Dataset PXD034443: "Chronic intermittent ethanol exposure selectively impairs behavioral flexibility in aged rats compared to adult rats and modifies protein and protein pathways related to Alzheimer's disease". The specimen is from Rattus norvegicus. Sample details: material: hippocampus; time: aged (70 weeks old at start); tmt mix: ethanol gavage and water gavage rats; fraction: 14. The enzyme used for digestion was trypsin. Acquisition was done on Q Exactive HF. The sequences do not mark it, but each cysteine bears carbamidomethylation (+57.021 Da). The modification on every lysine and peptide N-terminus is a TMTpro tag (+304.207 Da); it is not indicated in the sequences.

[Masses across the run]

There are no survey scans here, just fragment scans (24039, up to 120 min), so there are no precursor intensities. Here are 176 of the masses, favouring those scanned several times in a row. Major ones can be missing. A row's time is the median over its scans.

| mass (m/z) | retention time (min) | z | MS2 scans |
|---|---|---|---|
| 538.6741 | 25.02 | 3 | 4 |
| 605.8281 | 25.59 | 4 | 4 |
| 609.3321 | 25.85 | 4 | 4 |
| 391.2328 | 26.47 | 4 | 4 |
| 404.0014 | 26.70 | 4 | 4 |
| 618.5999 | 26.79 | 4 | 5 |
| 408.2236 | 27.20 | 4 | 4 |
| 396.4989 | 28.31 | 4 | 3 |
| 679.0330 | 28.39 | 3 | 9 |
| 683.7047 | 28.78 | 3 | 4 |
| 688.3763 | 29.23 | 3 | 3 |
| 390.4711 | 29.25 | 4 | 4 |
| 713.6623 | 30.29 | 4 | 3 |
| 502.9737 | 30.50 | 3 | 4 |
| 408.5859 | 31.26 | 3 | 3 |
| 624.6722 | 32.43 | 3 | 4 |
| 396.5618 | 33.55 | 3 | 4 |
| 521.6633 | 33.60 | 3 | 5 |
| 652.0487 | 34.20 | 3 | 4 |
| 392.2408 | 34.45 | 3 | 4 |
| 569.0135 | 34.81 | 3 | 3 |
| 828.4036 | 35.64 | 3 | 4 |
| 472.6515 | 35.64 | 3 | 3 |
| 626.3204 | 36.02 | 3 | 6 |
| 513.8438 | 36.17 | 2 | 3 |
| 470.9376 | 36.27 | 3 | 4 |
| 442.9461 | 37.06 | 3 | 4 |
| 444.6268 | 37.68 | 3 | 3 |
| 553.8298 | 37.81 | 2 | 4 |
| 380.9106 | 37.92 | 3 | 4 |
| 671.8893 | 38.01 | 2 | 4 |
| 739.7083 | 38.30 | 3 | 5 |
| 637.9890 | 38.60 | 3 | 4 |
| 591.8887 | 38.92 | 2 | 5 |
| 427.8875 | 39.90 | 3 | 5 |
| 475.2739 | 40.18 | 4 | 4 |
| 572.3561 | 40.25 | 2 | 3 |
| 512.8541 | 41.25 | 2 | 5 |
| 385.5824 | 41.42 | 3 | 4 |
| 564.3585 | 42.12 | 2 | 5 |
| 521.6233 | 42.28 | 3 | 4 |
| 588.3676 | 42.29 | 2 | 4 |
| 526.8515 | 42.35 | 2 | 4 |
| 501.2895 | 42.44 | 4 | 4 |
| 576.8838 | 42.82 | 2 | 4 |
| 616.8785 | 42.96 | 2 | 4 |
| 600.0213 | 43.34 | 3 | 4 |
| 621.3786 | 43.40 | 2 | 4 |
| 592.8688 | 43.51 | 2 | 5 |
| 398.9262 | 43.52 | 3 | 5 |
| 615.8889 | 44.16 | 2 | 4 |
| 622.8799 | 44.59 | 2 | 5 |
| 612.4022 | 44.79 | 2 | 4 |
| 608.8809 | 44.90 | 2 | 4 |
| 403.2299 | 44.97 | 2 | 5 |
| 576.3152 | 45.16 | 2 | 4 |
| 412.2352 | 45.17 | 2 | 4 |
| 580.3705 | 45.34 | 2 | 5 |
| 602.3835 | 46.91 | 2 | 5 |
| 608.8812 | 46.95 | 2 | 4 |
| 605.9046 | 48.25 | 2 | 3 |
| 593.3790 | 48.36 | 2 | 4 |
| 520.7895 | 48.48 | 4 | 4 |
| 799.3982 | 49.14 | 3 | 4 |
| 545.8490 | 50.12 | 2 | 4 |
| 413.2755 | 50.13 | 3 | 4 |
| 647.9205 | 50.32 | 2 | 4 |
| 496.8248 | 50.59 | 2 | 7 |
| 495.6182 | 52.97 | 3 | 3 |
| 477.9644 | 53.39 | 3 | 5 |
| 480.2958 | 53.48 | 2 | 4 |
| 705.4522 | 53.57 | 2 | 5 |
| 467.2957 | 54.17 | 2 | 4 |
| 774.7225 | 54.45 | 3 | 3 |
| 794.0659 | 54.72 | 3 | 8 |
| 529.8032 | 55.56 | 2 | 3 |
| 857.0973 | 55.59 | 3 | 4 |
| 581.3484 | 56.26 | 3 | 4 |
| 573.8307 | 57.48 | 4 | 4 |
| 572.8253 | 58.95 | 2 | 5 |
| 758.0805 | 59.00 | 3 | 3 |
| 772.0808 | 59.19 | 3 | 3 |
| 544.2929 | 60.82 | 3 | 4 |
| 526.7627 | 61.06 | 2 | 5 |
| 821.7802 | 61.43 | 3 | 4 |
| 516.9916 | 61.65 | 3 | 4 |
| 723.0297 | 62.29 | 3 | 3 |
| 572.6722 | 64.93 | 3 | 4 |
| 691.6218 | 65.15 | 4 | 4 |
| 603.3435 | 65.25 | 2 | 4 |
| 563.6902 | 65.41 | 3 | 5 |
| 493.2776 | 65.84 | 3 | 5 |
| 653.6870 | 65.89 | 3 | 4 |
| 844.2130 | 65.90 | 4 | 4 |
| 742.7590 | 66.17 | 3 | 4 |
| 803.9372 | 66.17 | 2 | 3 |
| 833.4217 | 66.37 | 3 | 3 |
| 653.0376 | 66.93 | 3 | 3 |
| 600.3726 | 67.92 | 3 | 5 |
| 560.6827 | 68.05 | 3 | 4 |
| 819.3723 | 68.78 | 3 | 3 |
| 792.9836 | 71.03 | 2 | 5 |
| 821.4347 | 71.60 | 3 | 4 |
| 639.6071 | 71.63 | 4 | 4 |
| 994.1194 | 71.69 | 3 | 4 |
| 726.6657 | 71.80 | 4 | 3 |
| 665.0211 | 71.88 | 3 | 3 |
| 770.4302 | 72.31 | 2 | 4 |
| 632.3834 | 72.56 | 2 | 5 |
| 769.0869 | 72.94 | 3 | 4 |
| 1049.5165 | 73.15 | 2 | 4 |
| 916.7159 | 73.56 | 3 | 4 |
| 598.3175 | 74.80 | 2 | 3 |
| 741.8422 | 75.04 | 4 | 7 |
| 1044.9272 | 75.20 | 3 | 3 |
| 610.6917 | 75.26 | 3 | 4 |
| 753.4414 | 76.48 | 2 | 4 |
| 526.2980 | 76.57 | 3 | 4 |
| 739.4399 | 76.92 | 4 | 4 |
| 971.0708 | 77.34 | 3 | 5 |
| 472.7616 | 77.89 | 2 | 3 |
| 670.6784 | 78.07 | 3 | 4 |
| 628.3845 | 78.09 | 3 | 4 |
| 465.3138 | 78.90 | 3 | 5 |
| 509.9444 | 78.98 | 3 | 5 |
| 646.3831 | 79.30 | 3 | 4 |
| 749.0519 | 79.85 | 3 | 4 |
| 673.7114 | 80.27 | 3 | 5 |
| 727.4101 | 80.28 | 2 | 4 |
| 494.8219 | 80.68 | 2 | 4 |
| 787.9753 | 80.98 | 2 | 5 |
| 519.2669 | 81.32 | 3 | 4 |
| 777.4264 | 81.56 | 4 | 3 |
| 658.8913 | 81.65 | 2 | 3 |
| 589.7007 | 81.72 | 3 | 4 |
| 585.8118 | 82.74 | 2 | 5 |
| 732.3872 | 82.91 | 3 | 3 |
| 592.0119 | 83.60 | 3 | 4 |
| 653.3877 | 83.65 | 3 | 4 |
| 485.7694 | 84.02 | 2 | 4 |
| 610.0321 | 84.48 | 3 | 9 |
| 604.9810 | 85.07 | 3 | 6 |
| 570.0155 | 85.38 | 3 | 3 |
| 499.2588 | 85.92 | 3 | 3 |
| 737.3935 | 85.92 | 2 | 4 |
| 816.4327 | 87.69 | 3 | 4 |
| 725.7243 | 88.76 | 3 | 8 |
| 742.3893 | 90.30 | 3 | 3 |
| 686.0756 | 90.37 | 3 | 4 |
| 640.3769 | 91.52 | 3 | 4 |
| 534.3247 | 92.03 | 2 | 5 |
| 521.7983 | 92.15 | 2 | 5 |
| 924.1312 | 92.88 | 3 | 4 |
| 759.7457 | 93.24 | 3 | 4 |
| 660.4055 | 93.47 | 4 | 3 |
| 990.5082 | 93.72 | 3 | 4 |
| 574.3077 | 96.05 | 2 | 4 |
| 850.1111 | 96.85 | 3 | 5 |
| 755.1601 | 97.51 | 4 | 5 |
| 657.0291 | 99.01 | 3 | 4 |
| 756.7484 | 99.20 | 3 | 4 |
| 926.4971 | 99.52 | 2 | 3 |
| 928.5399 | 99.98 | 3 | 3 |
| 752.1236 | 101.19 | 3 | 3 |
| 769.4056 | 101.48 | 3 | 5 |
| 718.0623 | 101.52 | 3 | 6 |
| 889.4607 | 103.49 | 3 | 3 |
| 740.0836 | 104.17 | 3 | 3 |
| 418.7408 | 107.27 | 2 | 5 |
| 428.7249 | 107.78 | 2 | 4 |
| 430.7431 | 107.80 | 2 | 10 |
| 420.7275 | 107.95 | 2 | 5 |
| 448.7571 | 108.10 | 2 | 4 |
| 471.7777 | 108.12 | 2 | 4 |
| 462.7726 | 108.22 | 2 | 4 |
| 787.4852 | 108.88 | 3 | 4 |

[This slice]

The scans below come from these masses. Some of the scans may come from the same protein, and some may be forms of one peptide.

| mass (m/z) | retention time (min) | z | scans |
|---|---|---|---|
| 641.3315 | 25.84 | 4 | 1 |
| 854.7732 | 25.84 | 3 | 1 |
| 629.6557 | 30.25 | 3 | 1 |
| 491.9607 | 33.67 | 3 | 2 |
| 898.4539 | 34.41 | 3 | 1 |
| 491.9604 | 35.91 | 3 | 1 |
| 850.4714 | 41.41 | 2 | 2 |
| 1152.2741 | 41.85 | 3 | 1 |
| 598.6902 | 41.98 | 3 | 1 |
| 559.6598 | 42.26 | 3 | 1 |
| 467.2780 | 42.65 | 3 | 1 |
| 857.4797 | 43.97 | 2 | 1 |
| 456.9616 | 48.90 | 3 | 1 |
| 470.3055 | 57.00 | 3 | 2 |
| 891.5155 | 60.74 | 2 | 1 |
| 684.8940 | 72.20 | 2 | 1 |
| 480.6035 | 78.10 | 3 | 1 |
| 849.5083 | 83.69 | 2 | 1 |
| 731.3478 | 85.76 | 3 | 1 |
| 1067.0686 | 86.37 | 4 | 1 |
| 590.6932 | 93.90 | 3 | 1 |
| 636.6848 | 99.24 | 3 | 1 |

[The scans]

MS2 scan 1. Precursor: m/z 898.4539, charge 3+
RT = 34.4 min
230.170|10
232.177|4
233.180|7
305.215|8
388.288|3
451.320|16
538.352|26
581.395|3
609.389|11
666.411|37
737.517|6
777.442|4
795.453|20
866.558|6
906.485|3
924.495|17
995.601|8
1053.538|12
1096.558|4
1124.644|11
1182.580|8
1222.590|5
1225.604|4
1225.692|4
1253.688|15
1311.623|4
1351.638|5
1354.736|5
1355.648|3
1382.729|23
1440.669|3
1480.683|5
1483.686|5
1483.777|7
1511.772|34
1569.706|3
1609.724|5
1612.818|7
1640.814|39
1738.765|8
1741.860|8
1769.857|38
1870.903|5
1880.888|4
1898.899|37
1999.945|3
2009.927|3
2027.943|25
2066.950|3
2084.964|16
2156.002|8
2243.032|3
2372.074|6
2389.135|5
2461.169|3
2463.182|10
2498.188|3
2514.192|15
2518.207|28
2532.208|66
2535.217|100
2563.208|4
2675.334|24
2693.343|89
Fragment annotation:
- 451.32: y1+
- 538.35: y2+
- 609.39: y3+
- 666.41: y4+
- 795.45: y5+
- 924.50: y6+
- 1053.54: y7+
- 1182.58: y8+
- 1311.62: y9+
- 1440.67: y10+
- 1569.71: y11+
- 737.52: b1+
- 866.56: b2+
- 995.60: b3+
- 1124.64: b4+
- 1253.69: b5+
- 1382.73: b6+
- 1511.77: b7+
- 1640.81: b8+
- 1769.86: b9+
- 1898.90: b10+
- 2027.94: b11+
- 2084.96: b12+
- 2156.00: b13+
- 2243.03: b14+
- 777.44: y5-H2O+
- 906.49: y6-H2O+
- 1880.89: b10-H2O+
- 2009.93: b11-H2O+
- 2066.95: b12-H2O+
- 1225.69: a5+
- 1354.74: a6+
- 1483.78: a7+
- 1612.82: a8+
- 1741.86: a9+
- 1870.90: a10+
- 1999.95: a11+
- 2693.34: precursor+
- 305.22: tag ion
Top candidate: KEEEEEEEEEEGASK [firm]

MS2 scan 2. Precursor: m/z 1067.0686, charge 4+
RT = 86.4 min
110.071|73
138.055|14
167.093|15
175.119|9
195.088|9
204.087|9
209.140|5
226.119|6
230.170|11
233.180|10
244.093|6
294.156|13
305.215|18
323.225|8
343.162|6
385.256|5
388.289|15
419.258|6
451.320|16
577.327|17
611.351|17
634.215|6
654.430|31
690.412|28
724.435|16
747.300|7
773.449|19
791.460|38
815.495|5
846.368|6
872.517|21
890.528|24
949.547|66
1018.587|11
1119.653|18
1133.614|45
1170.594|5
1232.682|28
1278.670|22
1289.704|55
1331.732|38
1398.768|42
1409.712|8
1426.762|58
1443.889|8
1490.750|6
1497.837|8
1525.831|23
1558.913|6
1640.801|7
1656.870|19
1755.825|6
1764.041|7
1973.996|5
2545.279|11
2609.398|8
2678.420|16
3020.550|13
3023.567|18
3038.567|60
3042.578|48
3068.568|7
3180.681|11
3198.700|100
Fragment annotation:
- 451.32: y1+
- 611.35: y2+
- 724.44: y3+
- 949.55: y5+
- 1119.65: y7+
- 1331.73: y9+
- 1764.04: y10+
- 2609.40: y18+
- 419.26: b1+
- 577.33: b3+
- 690.41: b4+
- 791.46: b5+
- 890.53: b6+
- 1018.59: b7+
- 1133.61: b8+
- 1232.68: b9+
- 1289.70: b10+
- 1426.76: b11+
- 1525.83: b12+
- 1656.87: b13+
- 773.45: b5-H2O+
- 872.52: b6-H2O+
- 1398.77: a11+
- 1497.84: a12+
- 167.09: int GH-CO
- 195.09: int GH
- 226.12: int PQ
- 244.09: int QD
- 294.16: int VGH
- 343.16: int VQD
- 634.22: int PGGMMC
- 110.07: imm(H)
- 305.22: tag ion
Top candidate: NSALTVQDVGHVMPGGMMCIVKPDGLPQLCK [firm]

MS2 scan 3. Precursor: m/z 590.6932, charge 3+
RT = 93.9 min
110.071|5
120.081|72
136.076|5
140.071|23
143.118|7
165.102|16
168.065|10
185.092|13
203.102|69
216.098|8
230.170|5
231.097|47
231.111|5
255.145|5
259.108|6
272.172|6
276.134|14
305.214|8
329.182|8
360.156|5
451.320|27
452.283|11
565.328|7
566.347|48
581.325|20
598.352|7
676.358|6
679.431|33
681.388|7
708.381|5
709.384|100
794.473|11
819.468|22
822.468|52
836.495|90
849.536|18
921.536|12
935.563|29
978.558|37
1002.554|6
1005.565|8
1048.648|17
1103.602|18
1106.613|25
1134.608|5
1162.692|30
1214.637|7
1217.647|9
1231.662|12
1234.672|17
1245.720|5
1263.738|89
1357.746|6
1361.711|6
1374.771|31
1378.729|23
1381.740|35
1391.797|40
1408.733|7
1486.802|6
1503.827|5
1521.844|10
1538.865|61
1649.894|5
Fragment annotation:
- 451.32: y1+
- 566.35: y2+
- 679.43: y3+
- 849.54: y5+
- 452.28: b1+
- 581.33: b2+
- 709.38: b3+
- 822.47: b4+
- 921.54: b5+
- 978.56: b6+
- 681.39: a3+
- 794.47: a4+
- 120.08: imm(F)
- 305.21: tag ion
Top candidate: FEQIVGILDK [firm]

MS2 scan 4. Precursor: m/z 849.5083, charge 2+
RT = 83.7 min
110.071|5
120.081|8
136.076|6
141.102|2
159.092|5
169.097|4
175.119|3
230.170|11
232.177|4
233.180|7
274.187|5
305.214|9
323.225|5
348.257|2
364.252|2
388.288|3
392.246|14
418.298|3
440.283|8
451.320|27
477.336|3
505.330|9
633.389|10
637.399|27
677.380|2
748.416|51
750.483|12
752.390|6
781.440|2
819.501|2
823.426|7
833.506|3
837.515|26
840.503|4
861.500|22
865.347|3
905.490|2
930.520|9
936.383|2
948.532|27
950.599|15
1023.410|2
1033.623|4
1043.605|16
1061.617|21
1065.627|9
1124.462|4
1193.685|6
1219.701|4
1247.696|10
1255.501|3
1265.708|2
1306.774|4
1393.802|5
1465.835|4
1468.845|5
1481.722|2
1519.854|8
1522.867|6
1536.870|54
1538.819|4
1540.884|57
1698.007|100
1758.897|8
Fragment annotation:
- 451.32: y1+
- 637.40: y2+
- 750.48: y3+
- 837.52: y4+
- 950.60: y5+
- 1065.63: y6+
- 1193.69: y7+
- 1306.77: y8+
- 392.25: b1+
- 505.33: b2+
- 633.39: b3+
- 748.42: b4+
- 861.50: b5+
- 948.53: b6+
- 1061.62: b7+
- 1247.70: b8+
- 819.50: y4-H2O+
- 930.52: b6-H2O+
- 1043.61: b7-H2O+
- 364.25: a1+
- 477.34: a2+
- 833.51: a5+
- 1033.62: a7+
- 1219.70: a8+
- 840.50: precursor-H2O++
- 1698.01: precursor+
- 159.09: imm(W)
- 305.21: tag ion
Top candidate: SLQDISLWK [firm]

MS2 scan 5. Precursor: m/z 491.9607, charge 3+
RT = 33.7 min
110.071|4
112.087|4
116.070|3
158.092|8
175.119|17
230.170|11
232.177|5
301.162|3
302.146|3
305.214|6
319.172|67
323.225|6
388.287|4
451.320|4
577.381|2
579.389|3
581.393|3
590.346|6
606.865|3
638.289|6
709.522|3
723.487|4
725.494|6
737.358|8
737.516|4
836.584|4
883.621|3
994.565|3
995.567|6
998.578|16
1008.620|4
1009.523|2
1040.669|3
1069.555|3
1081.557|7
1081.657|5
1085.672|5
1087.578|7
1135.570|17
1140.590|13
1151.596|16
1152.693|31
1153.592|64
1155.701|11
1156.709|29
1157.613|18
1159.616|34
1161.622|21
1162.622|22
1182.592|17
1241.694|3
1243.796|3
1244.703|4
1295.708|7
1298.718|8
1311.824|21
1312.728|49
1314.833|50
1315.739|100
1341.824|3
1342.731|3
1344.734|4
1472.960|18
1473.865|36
Fragment annotation:
- 175.12: y1+
- 319.17: y3+
- 638.29: y6+
- 737.36: y7+
- 737.52: b1+
- 836.58: b2+
- 1040.67: b4+
- 1155.70: b5+
- 606.87: b6++
- 158.09: y1-NH3+
- 301.16: y3-H2O+
- 302.15: y3-NH3+
- 709.52: a1+
- 1473.87: precursor+
- 112.09: imm(R-NH3)
- 305.21: tag ion
Top candidate: KVFGDGSR [firm]

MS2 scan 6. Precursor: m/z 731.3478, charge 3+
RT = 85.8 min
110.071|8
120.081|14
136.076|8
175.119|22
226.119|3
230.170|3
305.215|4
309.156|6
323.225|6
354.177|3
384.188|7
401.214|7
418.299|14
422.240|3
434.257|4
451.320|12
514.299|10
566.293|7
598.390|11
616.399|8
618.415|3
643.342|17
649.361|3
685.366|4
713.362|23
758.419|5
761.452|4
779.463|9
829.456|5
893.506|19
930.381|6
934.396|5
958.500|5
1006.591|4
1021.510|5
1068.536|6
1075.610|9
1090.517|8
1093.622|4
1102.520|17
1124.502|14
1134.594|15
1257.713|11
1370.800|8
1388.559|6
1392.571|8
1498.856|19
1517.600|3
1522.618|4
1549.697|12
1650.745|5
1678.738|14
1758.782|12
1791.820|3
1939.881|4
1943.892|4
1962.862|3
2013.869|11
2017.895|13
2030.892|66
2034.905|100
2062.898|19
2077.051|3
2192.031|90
Fragment annotation:
- 175.12: y1+
- 401.21: y3+
- 514.30: y4+
- 643.34: y5+
- 1102.52: y9+
- 1758.78: y14+
- 434.26: b1+
- 1090.52: b6+
- 1549.70: b10+
- 1678.74: b11+
- 1791.82: b12+
- 384.19: y3-NH3+
- 1650.75: a11+
- 2192.03: precursor+
- 120.08: imm(F)
- 305.22: tag ion
Top candidate: EVCFIDIACDEIPER, carrying a sodium ion in place of a proton (+21.982 Da) at an undetermined site [tentative]

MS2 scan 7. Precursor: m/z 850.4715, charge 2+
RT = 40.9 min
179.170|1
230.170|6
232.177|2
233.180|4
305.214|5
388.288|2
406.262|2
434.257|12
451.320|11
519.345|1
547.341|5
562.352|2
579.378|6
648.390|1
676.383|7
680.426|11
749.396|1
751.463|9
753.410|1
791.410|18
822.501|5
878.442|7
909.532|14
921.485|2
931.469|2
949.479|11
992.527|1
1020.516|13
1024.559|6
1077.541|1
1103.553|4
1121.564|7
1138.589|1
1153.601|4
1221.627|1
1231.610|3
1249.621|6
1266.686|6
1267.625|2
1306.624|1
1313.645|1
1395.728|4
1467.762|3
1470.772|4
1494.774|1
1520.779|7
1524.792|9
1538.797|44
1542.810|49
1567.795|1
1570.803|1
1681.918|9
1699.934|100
Fragment annotation:
- 451.32: y1+
- 579.38: y2+
- 680.43: y3+
- 751.46: y4+
- 822.50: y5+
- 909.53: y6+
- 1024.56: y7+
- 1153.60: y8+
- 1266.69: y9+
- 434.26: b1+
- 547.34: b2+
- 676.38: b3+
- 791.41: b4+
- 878.44: b5+
- 949.48: b6+
- 1020.52: b7+
- 1121.56: b8+
- 1249.62: b9+
- 562.35: y2-NH3+
- 931.47: b6-H2O+
- 1103.55: b8-H2O+
- 1231.61: b9-H2O+
- 406.26: a1+
- 519.35: a2+
- 648.39: a3+
- 921.49: a6+
- 992.53: a7+
- 1221.63: a9+
- 1699.93: precursor+
- 305.21: tag ion
Top candidate: ELEDSAATQK [firm]

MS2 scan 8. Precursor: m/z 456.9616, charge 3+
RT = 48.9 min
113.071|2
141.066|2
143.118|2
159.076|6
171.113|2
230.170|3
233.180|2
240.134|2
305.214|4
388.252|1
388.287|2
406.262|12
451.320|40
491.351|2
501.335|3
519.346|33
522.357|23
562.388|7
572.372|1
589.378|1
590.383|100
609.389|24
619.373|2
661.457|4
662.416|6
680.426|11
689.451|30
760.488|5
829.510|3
Fragment annotation:
- 451.32: y1+
- 522.36: y2+
- 609.39: y3+
- 680.43: y4+
- 406.26: b1+
- 519.35: b2+
- 590.38: b3+
- 689.45: b4+
- 760.49: b5+
- 662.42: y4-H2O+
- 501.34: b2-H2O+
- 572.37: b3-H2O+
- 829.51: b6-H2O+
- 491.35: a2+
- 562.39: a3+
- 661.46: a4+
- 141.07: int AS-H2O
- 143.12: int AV-CO
- 159.08: int AS
- 171.11: int AV
- 305.21: tag ion
Top candidate: TLAVASAK [firm]

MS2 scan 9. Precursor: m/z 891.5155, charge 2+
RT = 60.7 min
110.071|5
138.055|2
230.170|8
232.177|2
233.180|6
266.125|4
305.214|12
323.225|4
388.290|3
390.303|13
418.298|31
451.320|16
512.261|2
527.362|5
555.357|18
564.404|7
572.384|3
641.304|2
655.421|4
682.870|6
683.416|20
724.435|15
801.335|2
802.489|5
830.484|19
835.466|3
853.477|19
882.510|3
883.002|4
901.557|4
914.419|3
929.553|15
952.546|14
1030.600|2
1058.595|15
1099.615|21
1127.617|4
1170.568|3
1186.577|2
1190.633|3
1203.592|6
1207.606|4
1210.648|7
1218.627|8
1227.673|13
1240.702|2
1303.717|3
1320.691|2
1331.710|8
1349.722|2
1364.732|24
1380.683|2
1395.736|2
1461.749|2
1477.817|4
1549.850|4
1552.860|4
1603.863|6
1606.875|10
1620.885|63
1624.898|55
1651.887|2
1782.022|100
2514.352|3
Fragment annotation:
- 451.32: y1+
- 564.40: y2+
- 724.44: y3+
- 853.48: y4+
- 952.55: y5+
- 1099.62: y6+
- 1227.67: y7+
- 1364.73: y8+
- 682.87: y8++
- 418.30: b1+
- 555.36: b2+
- 683.42: b3+
- 830.48: b4+
- 929.55: b5+
- 1058.60: b6+
- 1218.63: b7+
- 1331.71: b8+
- 835.47: y4-H2O+
- 1210.65: y7-NH3+
- 390.30: a1+
- 527.36: a2+
- 655.42: a3+
- 802.49: a4+
- 901.56: a5+
- 1030.60: a6+
- 1190.63: a7+
- 1303.72: a8+
- 882.51: precursor-H2O++
- 883.00: precursor-NH3++
- 1782.02: precursor+
- 266.13: int HQ
- 512.26: int HQFV
- 110.07: imm(H)
- 305.21: tag ion
Top candidate: IHQFVECLK [firm]

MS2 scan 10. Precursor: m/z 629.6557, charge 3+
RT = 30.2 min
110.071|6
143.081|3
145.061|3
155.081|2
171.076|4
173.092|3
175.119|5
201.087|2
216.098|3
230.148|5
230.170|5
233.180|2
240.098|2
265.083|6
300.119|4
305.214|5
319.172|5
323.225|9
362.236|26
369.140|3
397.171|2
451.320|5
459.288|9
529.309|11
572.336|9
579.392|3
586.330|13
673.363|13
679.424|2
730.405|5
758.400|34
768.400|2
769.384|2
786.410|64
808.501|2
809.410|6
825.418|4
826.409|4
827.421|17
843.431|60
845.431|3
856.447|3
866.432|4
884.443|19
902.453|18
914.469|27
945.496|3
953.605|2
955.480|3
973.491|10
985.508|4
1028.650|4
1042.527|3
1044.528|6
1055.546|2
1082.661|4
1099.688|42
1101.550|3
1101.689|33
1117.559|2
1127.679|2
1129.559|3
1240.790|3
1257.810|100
Fragment annotation:
- 175.12: y1+
- 319.17: y3+
- 529.31: y5+
- 586.33: y6+
- 673.36: y7+
- 786.41: y8+
- 843.43: y9+
- 914.47: y10+
- 985.51: y11+
- 1042.53: y12+
- 1129.56: y13+
- 362.24: b1+
- 459.29: b2+
- 572.34: b3+
- 758.40: b5+
- 845.43: b6+
- 902.45: b7+
- 973.49: b8+
- 1044.53: b9+
- 1101.55: b10+
- 768.40: y8-H2O+
- 769.38: y8-NH3+
- 825.42: y9-H2O+
- 826.41: y9-NH3+
- 827.42: b6-H2O+
- 884.44: b7-H2O+
- 955.48: b8-H2O+
- 730.41: a5+
- 945.50: a8+
- 143.08: int AA
- 145.06: int SG
- 155.08: int GP
- 171.08: int P(+15.99)G
- 173.09: int P(+15.99)S-CO
- 201.09: int P(+15.99)S
- 216.10: int SGA
- 300.12: int P(+15.99)GE
- 397.17: int PP(+15.99)GE
- 305.21: tag ion
Top candidate: GPP(+15.99)GESGAAGP(+15.99)SGPIGSR [good]

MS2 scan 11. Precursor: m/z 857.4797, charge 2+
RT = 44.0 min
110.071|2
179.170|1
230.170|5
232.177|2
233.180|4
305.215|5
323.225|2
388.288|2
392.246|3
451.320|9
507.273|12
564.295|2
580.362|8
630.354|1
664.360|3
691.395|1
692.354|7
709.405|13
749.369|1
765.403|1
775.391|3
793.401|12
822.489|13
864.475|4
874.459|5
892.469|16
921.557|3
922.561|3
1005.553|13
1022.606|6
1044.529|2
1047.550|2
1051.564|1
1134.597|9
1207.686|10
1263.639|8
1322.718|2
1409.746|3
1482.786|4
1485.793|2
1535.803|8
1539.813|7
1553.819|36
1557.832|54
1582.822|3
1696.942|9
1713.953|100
Fragment annotation:
- 451.32: y1+
- 580.36: y2+
- 709.41: y3+
- 822.49: y4+
- 921.56: y5+
- 1022.61: y6+
- 1207.69: y8+
- 1322.72: y9+
- 392.25: b1+
- 507.27: b2+
- 564.30: b3+
- 692.35: b4+
- 793.40: b5+
- 892.47: b6+
- 1005.55: b7+
- 1134.60: b8+
- 1263.64: b9+
- 691.40: y3-H2O+
- 775.39: b5-H2O+
- 874.46: b6-H2O+
- 664.36: a4+
- 765.40: a5+
- 864.48: a6+
- 1713.95: precursor+
- 305.22: tag ion
- 922.56: y5+ isotope
Top candidate: SN(+0.98)GQTVIEEK [firm]

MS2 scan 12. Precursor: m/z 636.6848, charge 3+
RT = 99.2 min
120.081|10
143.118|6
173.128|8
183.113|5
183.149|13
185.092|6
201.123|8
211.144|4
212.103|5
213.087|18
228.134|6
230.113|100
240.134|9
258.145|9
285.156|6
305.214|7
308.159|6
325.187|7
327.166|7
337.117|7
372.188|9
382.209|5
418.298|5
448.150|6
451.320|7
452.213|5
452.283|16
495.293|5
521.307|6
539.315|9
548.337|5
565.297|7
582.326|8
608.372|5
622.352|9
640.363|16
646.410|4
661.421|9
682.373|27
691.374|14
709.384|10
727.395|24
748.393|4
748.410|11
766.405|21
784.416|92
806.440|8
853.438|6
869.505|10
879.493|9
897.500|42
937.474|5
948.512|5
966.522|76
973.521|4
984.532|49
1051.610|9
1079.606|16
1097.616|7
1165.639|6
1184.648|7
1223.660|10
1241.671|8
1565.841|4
Fragment annotation:
- 230.11: y2+
- 452.28: b1+
- 539.32: b2+
- 640.36: b3+
- 727.40: b4+
- 784.42: b5+
- 897.50: b6+
- 984.53: b7+
- 1097.62: b8+
- 1184.65: b9+
- 1241.67: b10+
- 1565.84: b13+
- 212.10: y2-H2O+
- 213.09: y2-NH3+
- 325.19: y3-H2O+
- 521.31: b2-H2O+
- 622.35: b3-H2O+
- 709.38: b4-H2O+
- 766.41: b5-H2O+
- 879.49: b6-H2O+
- 966.52: b7-H2O+
- 1079.61: b8-H2O+
- 1223.66: b10-H2O+
- 869.51: a6+
- 173.13: int LS-CO
- 183.11: int LS-H2O
- 183.15: int PL-CO
- 201.12: int LS
- 211.14: int PL
- 228.13: int LN
- 240.13: int SGL-H2O
- 258.15: int SGL
- 285.16: int GLN
- 372.19: int SGLN
- 382.21: int GLNP
- 120.08: imm(F)
- 305.21: tag ion
Top candidate: FSTSGLSISGLNPLPN [firm]

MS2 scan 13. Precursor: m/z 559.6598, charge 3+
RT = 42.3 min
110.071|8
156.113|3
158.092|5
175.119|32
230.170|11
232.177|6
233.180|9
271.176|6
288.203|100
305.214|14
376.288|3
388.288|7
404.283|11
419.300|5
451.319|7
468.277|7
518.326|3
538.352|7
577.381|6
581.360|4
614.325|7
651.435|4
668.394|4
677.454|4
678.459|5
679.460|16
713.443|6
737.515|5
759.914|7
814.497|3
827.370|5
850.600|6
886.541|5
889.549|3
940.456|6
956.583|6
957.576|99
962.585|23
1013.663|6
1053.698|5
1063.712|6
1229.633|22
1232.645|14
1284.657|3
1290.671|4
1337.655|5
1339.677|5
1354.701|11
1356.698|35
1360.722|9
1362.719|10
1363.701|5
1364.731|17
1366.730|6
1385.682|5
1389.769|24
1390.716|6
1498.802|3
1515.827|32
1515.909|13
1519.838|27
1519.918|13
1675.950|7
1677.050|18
Fragment annotation:
- 175.12: y1+
- 288.20: y2+
- 827.37: y6+
- 940.46: y7+
- 737.52: b1+
- 850.60: b2+
- 1013.66: b3+
- 1389.77: b6+
- 158.09: y1-NH3+
- 271.18: y2-NH3+
- 305.21: tag ion
Top candidate: KIYCTDLR [firm]

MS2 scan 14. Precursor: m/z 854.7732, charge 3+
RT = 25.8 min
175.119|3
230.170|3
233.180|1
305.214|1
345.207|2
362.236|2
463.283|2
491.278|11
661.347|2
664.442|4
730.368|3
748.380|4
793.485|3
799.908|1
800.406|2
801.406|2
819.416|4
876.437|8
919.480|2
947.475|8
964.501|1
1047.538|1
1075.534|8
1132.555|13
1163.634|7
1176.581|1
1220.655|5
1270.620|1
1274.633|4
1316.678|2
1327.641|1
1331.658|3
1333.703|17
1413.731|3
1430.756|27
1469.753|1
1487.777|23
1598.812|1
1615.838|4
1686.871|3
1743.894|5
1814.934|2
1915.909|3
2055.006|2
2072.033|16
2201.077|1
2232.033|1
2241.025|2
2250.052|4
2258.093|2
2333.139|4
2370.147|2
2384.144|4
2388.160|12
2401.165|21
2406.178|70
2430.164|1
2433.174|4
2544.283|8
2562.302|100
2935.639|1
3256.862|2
Fragment annotation:
- 175.12: y1+
- 664.44: y3+
- 793.49: y4+
- 1163.63: y8+
- 1220.66: y9+
- 1333.70: y10+
- 1430.76: y11+
- 1487.78: y12+
- 1615.84: y13+
- 1686.87: y14+
- 1743.89: y15+
- 1814.93: y16+
- 2072.03: y19+
- 2201.08: y20+
- 362.24: b1+
- 491.28: b2+
- 661.35: b4+
- 748.38: b5+
- 819.42: b6+
- 876.44: b7+
- 947.48: b8+
- 1075.53: b9+
- 1132.56: b10+
- 1316.68: y10-NH3+
- 1413.73: y11-NH3+
- 1598.81: y13-NH3+
- 799.91: y13-NH3++
- 2055.01: y19-NH3+
- 730.37: b5-H2O+
- 801.41: b6-H2O+
- 463.28: a2+
- 919.48: a8+
- 1047.54: a9+
- 2562.30: precursor+
- 305.21: tag ion
- 800.41: y13-NH3++ isotope
Top candidate: GEP(+15.99)GSAGAQGPP(+15.99)GPSGEEGKR [fair]

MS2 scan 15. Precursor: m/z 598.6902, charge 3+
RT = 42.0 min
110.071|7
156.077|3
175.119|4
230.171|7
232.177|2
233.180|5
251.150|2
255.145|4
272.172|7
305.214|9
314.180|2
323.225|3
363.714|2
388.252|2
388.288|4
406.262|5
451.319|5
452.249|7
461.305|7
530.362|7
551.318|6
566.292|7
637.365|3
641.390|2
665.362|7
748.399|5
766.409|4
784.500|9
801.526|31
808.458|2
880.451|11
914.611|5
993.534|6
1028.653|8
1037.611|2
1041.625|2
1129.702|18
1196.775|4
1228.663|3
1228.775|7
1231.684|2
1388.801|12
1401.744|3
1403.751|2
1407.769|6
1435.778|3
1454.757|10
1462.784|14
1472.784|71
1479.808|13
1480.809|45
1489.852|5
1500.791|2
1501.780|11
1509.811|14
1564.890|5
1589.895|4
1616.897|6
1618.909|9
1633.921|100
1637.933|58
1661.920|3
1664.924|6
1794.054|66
Fragment annotation:
- 175.12: y1+
- 272.17: y2+
- 801.53: y4+
- 914.61: y5+
- 1028.65: y6+
- 1129.70: y7+
- 1228.78: y8+
- 1388.80: y9+
- 406.26: b1+
- 566.29: b2+
- 665.36: b3+
- 766.41: b4+
- 880.45: b5+
- 993.53: b6+
- 255.15: y2-NH3+
- 784.50: y4-NH3+
- 748.40: b4-H2O+
- 637.37: a3+
- 1794.05: precursor+
- 305.21: tag ion
Top candidate: TCVTNLPKPR [firm]

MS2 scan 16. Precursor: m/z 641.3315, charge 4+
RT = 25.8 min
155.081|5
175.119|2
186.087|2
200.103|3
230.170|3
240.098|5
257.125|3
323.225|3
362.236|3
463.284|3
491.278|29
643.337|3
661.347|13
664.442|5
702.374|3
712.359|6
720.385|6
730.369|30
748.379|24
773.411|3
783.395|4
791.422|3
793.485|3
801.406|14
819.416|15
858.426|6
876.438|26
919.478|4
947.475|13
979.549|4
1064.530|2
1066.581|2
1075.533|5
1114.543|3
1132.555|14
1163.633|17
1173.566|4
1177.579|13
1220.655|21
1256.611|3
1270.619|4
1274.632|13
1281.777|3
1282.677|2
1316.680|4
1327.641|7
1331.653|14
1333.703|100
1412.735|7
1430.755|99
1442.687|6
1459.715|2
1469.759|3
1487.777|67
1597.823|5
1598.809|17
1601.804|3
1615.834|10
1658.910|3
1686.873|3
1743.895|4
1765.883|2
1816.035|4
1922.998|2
Fragment annotation:
- 175.12: y1+
- 664.44: y3+
- 793.49: y4+
- 979.55: y6+
- 1066.58: y7+
- 1163.63: y8+
- 1220.66: y9+
- 1333.70: y10+
- 1430.76: y11+
- 1487.78: y12+
- 1615.83: y13+
- 1686.87: y14+
- 1743.90: y15+
- 362.24: b1+
- 491.28: b2+
- 661.35: b4+
- 748.38: b5+
- 819.42: b6+
- 876.44: b7+
- 947.48: b8+
- 1075.53: b9+
- 1132.56: b10+
- 1316.68: y10-NH3+
- 1412.74: y11-H2O+
- 1469.76: y12-H2O+
- 1597.82: y13-H2O+
- 1598.81: y13-NH3+
- 643.34: b4-H2O+
- 730.37: b5-H2O+
- 801.41: b6-H2O+
- 858.43: b7-H2O+
- 1114.54: b10-H2O+
- 463.28: a2+
- 720.39: a5+
- 791.42: a6+
- 919.48: a8+
- 155.08: int GP
- 186.09: int QG
- 200.10: int AQ
- 257.13: int GAQ
Top candidate: GEP(+15.99)GSAGAQGPP(+15.99)GPSGEEGKR [fair]

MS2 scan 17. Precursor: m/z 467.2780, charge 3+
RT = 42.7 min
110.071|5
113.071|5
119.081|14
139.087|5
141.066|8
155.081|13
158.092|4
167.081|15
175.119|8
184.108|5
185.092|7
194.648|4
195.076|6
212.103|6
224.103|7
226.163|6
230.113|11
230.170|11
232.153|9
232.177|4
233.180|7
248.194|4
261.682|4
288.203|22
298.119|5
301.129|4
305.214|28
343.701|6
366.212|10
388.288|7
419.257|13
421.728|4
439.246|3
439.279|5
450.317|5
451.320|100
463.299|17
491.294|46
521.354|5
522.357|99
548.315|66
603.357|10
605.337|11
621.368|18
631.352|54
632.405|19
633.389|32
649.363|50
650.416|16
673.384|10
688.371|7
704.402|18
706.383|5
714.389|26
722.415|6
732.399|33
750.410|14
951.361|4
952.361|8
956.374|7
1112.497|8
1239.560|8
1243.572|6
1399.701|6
Fragment annotation:
- 451.32: y1+
- 226.16: y1++
- 522.36: y2+
- 261.68: y2++
- 650.42: y3+
- 491.29: b1+
- 548.32: b2+
- 649.36: b3+
- 750.41: b4+
- 632.41: y3-H2O+
- 633.39: y3-NH3+
- 631.35: b3-H2O+
- 732.40: b4-H2O+
- 463.30: a1+
- 621.37: a3+
- 722.42: a4+
- 212.10: int TQ-H2O
- 230.11: int TQ
- 305.21: tag ion
Top candidate: WGTTQAK [firm]

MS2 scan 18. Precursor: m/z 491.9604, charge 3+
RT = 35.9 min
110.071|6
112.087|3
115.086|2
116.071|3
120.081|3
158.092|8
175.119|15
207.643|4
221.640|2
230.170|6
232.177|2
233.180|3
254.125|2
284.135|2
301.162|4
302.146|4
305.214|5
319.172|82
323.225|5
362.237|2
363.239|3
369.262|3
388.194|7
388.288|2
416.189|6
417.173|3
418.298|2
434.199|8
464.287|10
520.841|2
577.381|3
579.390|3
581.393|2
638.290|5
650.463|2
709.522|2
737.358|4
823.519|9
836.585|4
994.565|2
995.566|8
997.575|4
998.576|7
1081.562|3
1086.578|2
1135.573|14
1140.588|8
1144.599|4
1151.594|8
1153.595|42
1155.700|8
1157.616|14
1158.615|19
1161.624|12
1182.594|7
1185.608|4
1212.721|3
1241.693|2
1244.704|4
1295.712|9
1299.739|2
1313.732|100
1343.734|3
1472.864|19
Same precursor as scan 5, but 2 min later. Shared peaks include scan 5's b2+, b5+, y1+, y3+, y6+ and y7+.
Fragment annotation:
- 175.12: y1+
- 319.17: y3+
- 434.20: y4+
- 638.29: y6+
- 737.36: y7+
- 369.26: b1++
- 836.59: b2+
- 520.84: b4++
- 1155.70: b5+
- 1212.72: b6+
- 158.09: y1-NH3+
- 301.16: y3-H2O+
- 302.15: y3-NH3+
- 416.19: y4-H2O+
- 417.17: y4-NH3+
- 709.52: a1+
- 112.09: imm(R-NH3)
- 120.08: imm(F)
- 305.21: tag ion
Top candidate: KVFGDGSR [firm]

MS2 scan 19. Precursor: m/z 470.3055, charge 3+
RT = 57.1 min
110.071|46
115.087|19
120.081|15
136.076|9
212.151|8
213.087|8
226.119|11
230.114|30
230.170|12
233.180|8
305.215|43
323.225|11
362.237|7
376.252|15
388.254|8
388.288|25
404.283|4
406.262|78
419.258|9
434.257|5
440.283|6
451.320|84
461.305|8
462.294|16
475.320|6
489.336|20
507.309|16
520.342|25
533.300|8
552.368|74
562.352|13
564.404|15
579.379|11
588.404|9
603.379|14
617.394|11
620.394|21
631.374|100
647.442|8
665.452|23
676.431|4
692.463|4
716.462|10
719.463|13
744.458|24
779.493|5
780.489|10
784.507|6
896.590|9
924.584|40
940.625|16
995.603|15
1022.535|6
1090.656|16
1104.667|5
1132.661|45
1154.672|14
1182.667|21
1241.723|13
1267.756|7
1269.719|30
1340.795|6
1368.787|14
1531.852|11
Fragment annotation:
- 451.32: y1+
- 552.37: y2+
- 665.45: y3+
- 406.26: b1+
- 631.37: b3+
- 744.46: b4+
- 647.44: y3-H2O+
- 475.32: a2+
- 603.38: a3+
- 716.46: a4+
- 305.22: tag ion
Top candidate: TPQILTK [good]

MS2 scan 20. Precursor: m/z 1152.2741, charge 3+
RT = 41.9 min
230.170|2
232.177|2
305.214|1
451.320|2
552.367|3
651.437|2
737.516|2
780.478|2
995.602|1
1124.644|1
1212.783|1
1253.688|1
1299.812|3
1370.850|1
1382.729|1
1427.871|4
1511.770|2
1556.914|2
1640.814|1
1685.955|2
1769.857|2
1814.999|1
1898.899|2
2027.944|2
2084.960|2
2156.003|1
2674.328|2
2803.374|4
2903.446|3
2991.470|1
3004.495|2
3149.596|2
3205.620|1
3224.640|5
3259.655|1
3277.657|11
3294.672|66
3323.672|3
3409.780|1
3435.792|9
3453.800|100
Relative to scan 1, this peptide measures about 761.46 Da heavier. Recurring here: that scan's b7+, b8+, b9+, b10+, b11+, b12+, b13+ and y1+. Shifted by that mass: that scan's b14+ to 3004.50 (b18+ here), y2+ to 1299.81 (y6+ here), y3+ to 1370.85 (y7+ here), y4+ to 1427.87 (y8+ here), y5+ to 1556.91 (y9+ here).
Fragment annotation:
- 451.32: y1+
- 552.37: y2+
- 651.44: y3+
- 780.48: y4+
- 1212.78: y5+
- 1299.81: y6+
- 1370.85: y7+
- 1427.87: y8+
- 1556.91: y9+
- 1685.96: y10+
- 1815.00: y11+
- 737.52: b1+
- 995.60: b3+
- 1124.64: b4+
- 1253.69: b5+
- 1382.73: b6+
- 1511.77: b7+
- 1640.81: b8+
- 1769.86: b9+
- 1898.90: b10+
- 2027.94: b11+
- 2084.96: b12+
- 2156.00: b13+
- 2903.45: b17+
- 3004.50: b18+
- 305.21: tag ion
Top candidate: KEEEEEEEEEEGASKEVTK [firm]

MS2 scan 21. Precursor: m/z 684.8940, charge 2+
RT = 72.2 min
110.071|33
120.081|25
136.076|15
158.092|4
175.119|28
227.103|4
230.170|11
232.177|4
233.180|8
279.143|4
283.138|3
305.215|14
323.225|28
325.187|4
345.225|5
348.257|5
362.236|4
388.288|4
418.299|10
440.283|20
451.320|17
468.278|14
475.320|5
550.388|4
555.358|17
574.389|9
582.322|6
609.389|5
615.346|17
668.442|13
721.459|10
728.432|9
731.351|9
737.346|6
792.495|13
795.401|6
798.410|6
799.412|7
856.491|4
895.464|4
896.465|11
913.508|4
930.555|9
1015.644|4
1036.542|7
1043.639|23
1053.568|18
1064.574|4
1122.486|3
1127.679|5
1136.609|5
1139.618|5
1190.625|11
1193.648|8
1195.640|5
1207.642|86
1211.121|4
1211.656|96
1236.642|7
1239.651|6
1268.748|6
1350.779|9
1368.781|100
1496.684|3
Fragment annotation:
- 175.12: y1+
- 795.40: y7+
- 362.24: b1+
- 475.32: b2+
- 574.39: b3+
- 721.46: b4+
- 792.50: b5+
- 158.09: y1-NH3+
- 1368.78: precursor+
- 120.08: imm(F)
- 305.22: tag ion
Top candidate: GLVFAISSDR [good]

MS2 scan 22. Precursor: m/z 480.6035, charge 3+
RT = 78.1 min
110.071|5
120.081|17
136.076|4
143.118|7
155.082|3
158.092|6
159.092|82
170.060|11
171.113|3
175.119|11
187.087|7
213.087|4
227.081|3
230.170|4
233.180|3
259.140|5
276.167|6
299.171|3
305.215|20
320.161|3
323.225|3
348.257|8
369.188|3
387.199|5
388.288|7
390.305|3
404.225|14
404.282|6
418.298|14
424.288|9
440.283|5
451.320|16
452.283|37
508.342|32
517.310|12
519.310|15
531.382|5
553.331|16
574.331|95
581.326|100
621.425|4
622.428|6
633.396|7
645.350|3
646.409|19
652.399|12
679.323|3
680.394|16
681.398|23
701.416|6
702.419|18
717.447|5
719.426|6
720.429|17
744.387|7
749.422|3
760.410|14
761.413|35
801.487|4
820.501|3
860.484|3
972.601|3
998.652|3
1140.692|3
Fragment annotation:
- 175.12: y1+
- 276.17: y2+
- 404.23: y3+
- 517.31: y4+
- 574.33: y5+
- 760.41: y6+
- 452.28: b1+
- 581.33: b2+
- 680.39: b3+
- 158.09: y1-NH3+
- 259.14: y2-NH3+
- 387.20: y3-NH3+
- 424.29: a1+
- 553.33: a2+
- 652.40: a3+
- 143.12: int GL-CO
- 171.11: int GL
- 299.17: int GLQ
- 120.08: imm(F)
- 159.09: imm(W)
- 305.22: tag ion
Top candidate: FEVWGLQTR [firm]

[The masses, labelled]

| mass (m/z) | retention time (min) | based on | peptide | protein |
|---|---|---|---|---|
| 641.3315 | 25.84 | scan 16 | GEP(+15.99)GSAGAQGPP(+15.99)GPSGEEGKR (uncertain) | Col1a2, if the peptide is right |
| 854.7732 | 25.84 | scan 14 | GEP(+15.99)GSAGAQGPP(+15.99)GPSGEEGKR (uncertain) | Col1a2, if the peptide is right |
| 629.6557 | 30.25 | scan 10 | GPP(+15.99)GESGAAGP(+15.99)SGPIGSR | a variant or close relative of Col1a2 |
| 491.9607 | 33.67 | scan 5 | KVFGDGSR | Ina |
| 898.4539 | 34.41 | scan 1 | KEEEEEEEEEEGASK | Ina |
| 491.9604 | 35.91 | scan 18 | KVFGDGSR | Ina |
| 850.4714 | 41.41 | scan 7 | ELEDSAATQK | Abhd6 |
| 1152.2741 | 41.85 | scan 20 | KEEEEEEEEEEGASKEVTK | Ina |
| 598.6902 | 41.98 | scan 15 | TCVTNLPKPR | Dip2b |
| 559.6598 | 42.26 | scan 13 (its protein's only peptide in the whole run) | KIYCTDLR | Wdr48 (rests on one peptide) |
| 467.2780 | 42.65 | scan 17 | WGTTQAK | Dip2b |
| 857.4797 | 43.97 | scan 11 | SN(+0.98)GQTVIEEK | Arhgef7 |
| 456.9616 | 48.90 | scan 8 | TLAVASAK | Dclk2 |
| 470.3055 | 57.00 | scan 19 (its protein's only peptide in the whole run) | TPQILTK | Armt1 (rests on one peptide) |
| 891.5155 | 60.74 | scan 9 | IHQFVECLK | Abhd6 |
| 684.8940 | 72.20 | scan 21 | GLVFAISSDR | Dclk2 |
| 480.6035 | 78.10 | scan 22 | FEVWGLQTR | Pitpnc1 |
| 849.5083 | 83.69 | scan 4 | SLQDISLWK | Tbce |
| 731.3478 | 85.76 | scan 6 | EVCFIDIACDEIPER plus a sodium ion in place of a proton (+21.982 Da), site not determined (only a guess) | Pitpnc1, if the peptide is right |
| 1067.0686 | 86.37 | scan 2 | NSALTVQDVGHVMPGGMMCIVKPDGLPQLCK | Dip2b |
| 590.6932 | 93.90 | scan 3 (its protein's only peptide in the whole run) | FEQIVGILDK | Epha7 (rests on one peptide) |
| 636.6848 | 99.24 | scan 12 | FSTSGLSISGLNPLPN | Ina |

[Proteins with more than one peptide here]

- Scans 1, 5, 12, 18 and 20: 4 peptides of Alpha-internexin (Ina, P23565). These scans cover residues 17-24, 407-422 and 448-466 of its 505 residues.
- Scans 2, 15 and 17: 3 peptides of Disco-interacting protein 2 homolog B (Dip2b, A0ABK0M0J6). These scans cover residues 343-349, 712-742 and 979-988 of its 1618 residues.
- Scans 7 and 9: 2 peptides of Monoacylglycerol lipase ABHD6 (Abhd6, Q5XI64). These scans cover residues 128-136 and 190-199 of its 337 residues.
- Scans 8 and 21: 2 peptides of Serine/threonine-protein kinase DCLK2 (Dclk2, Q5MPA9). These scans cover residues 86-95 and 176-183 of its 767 residues.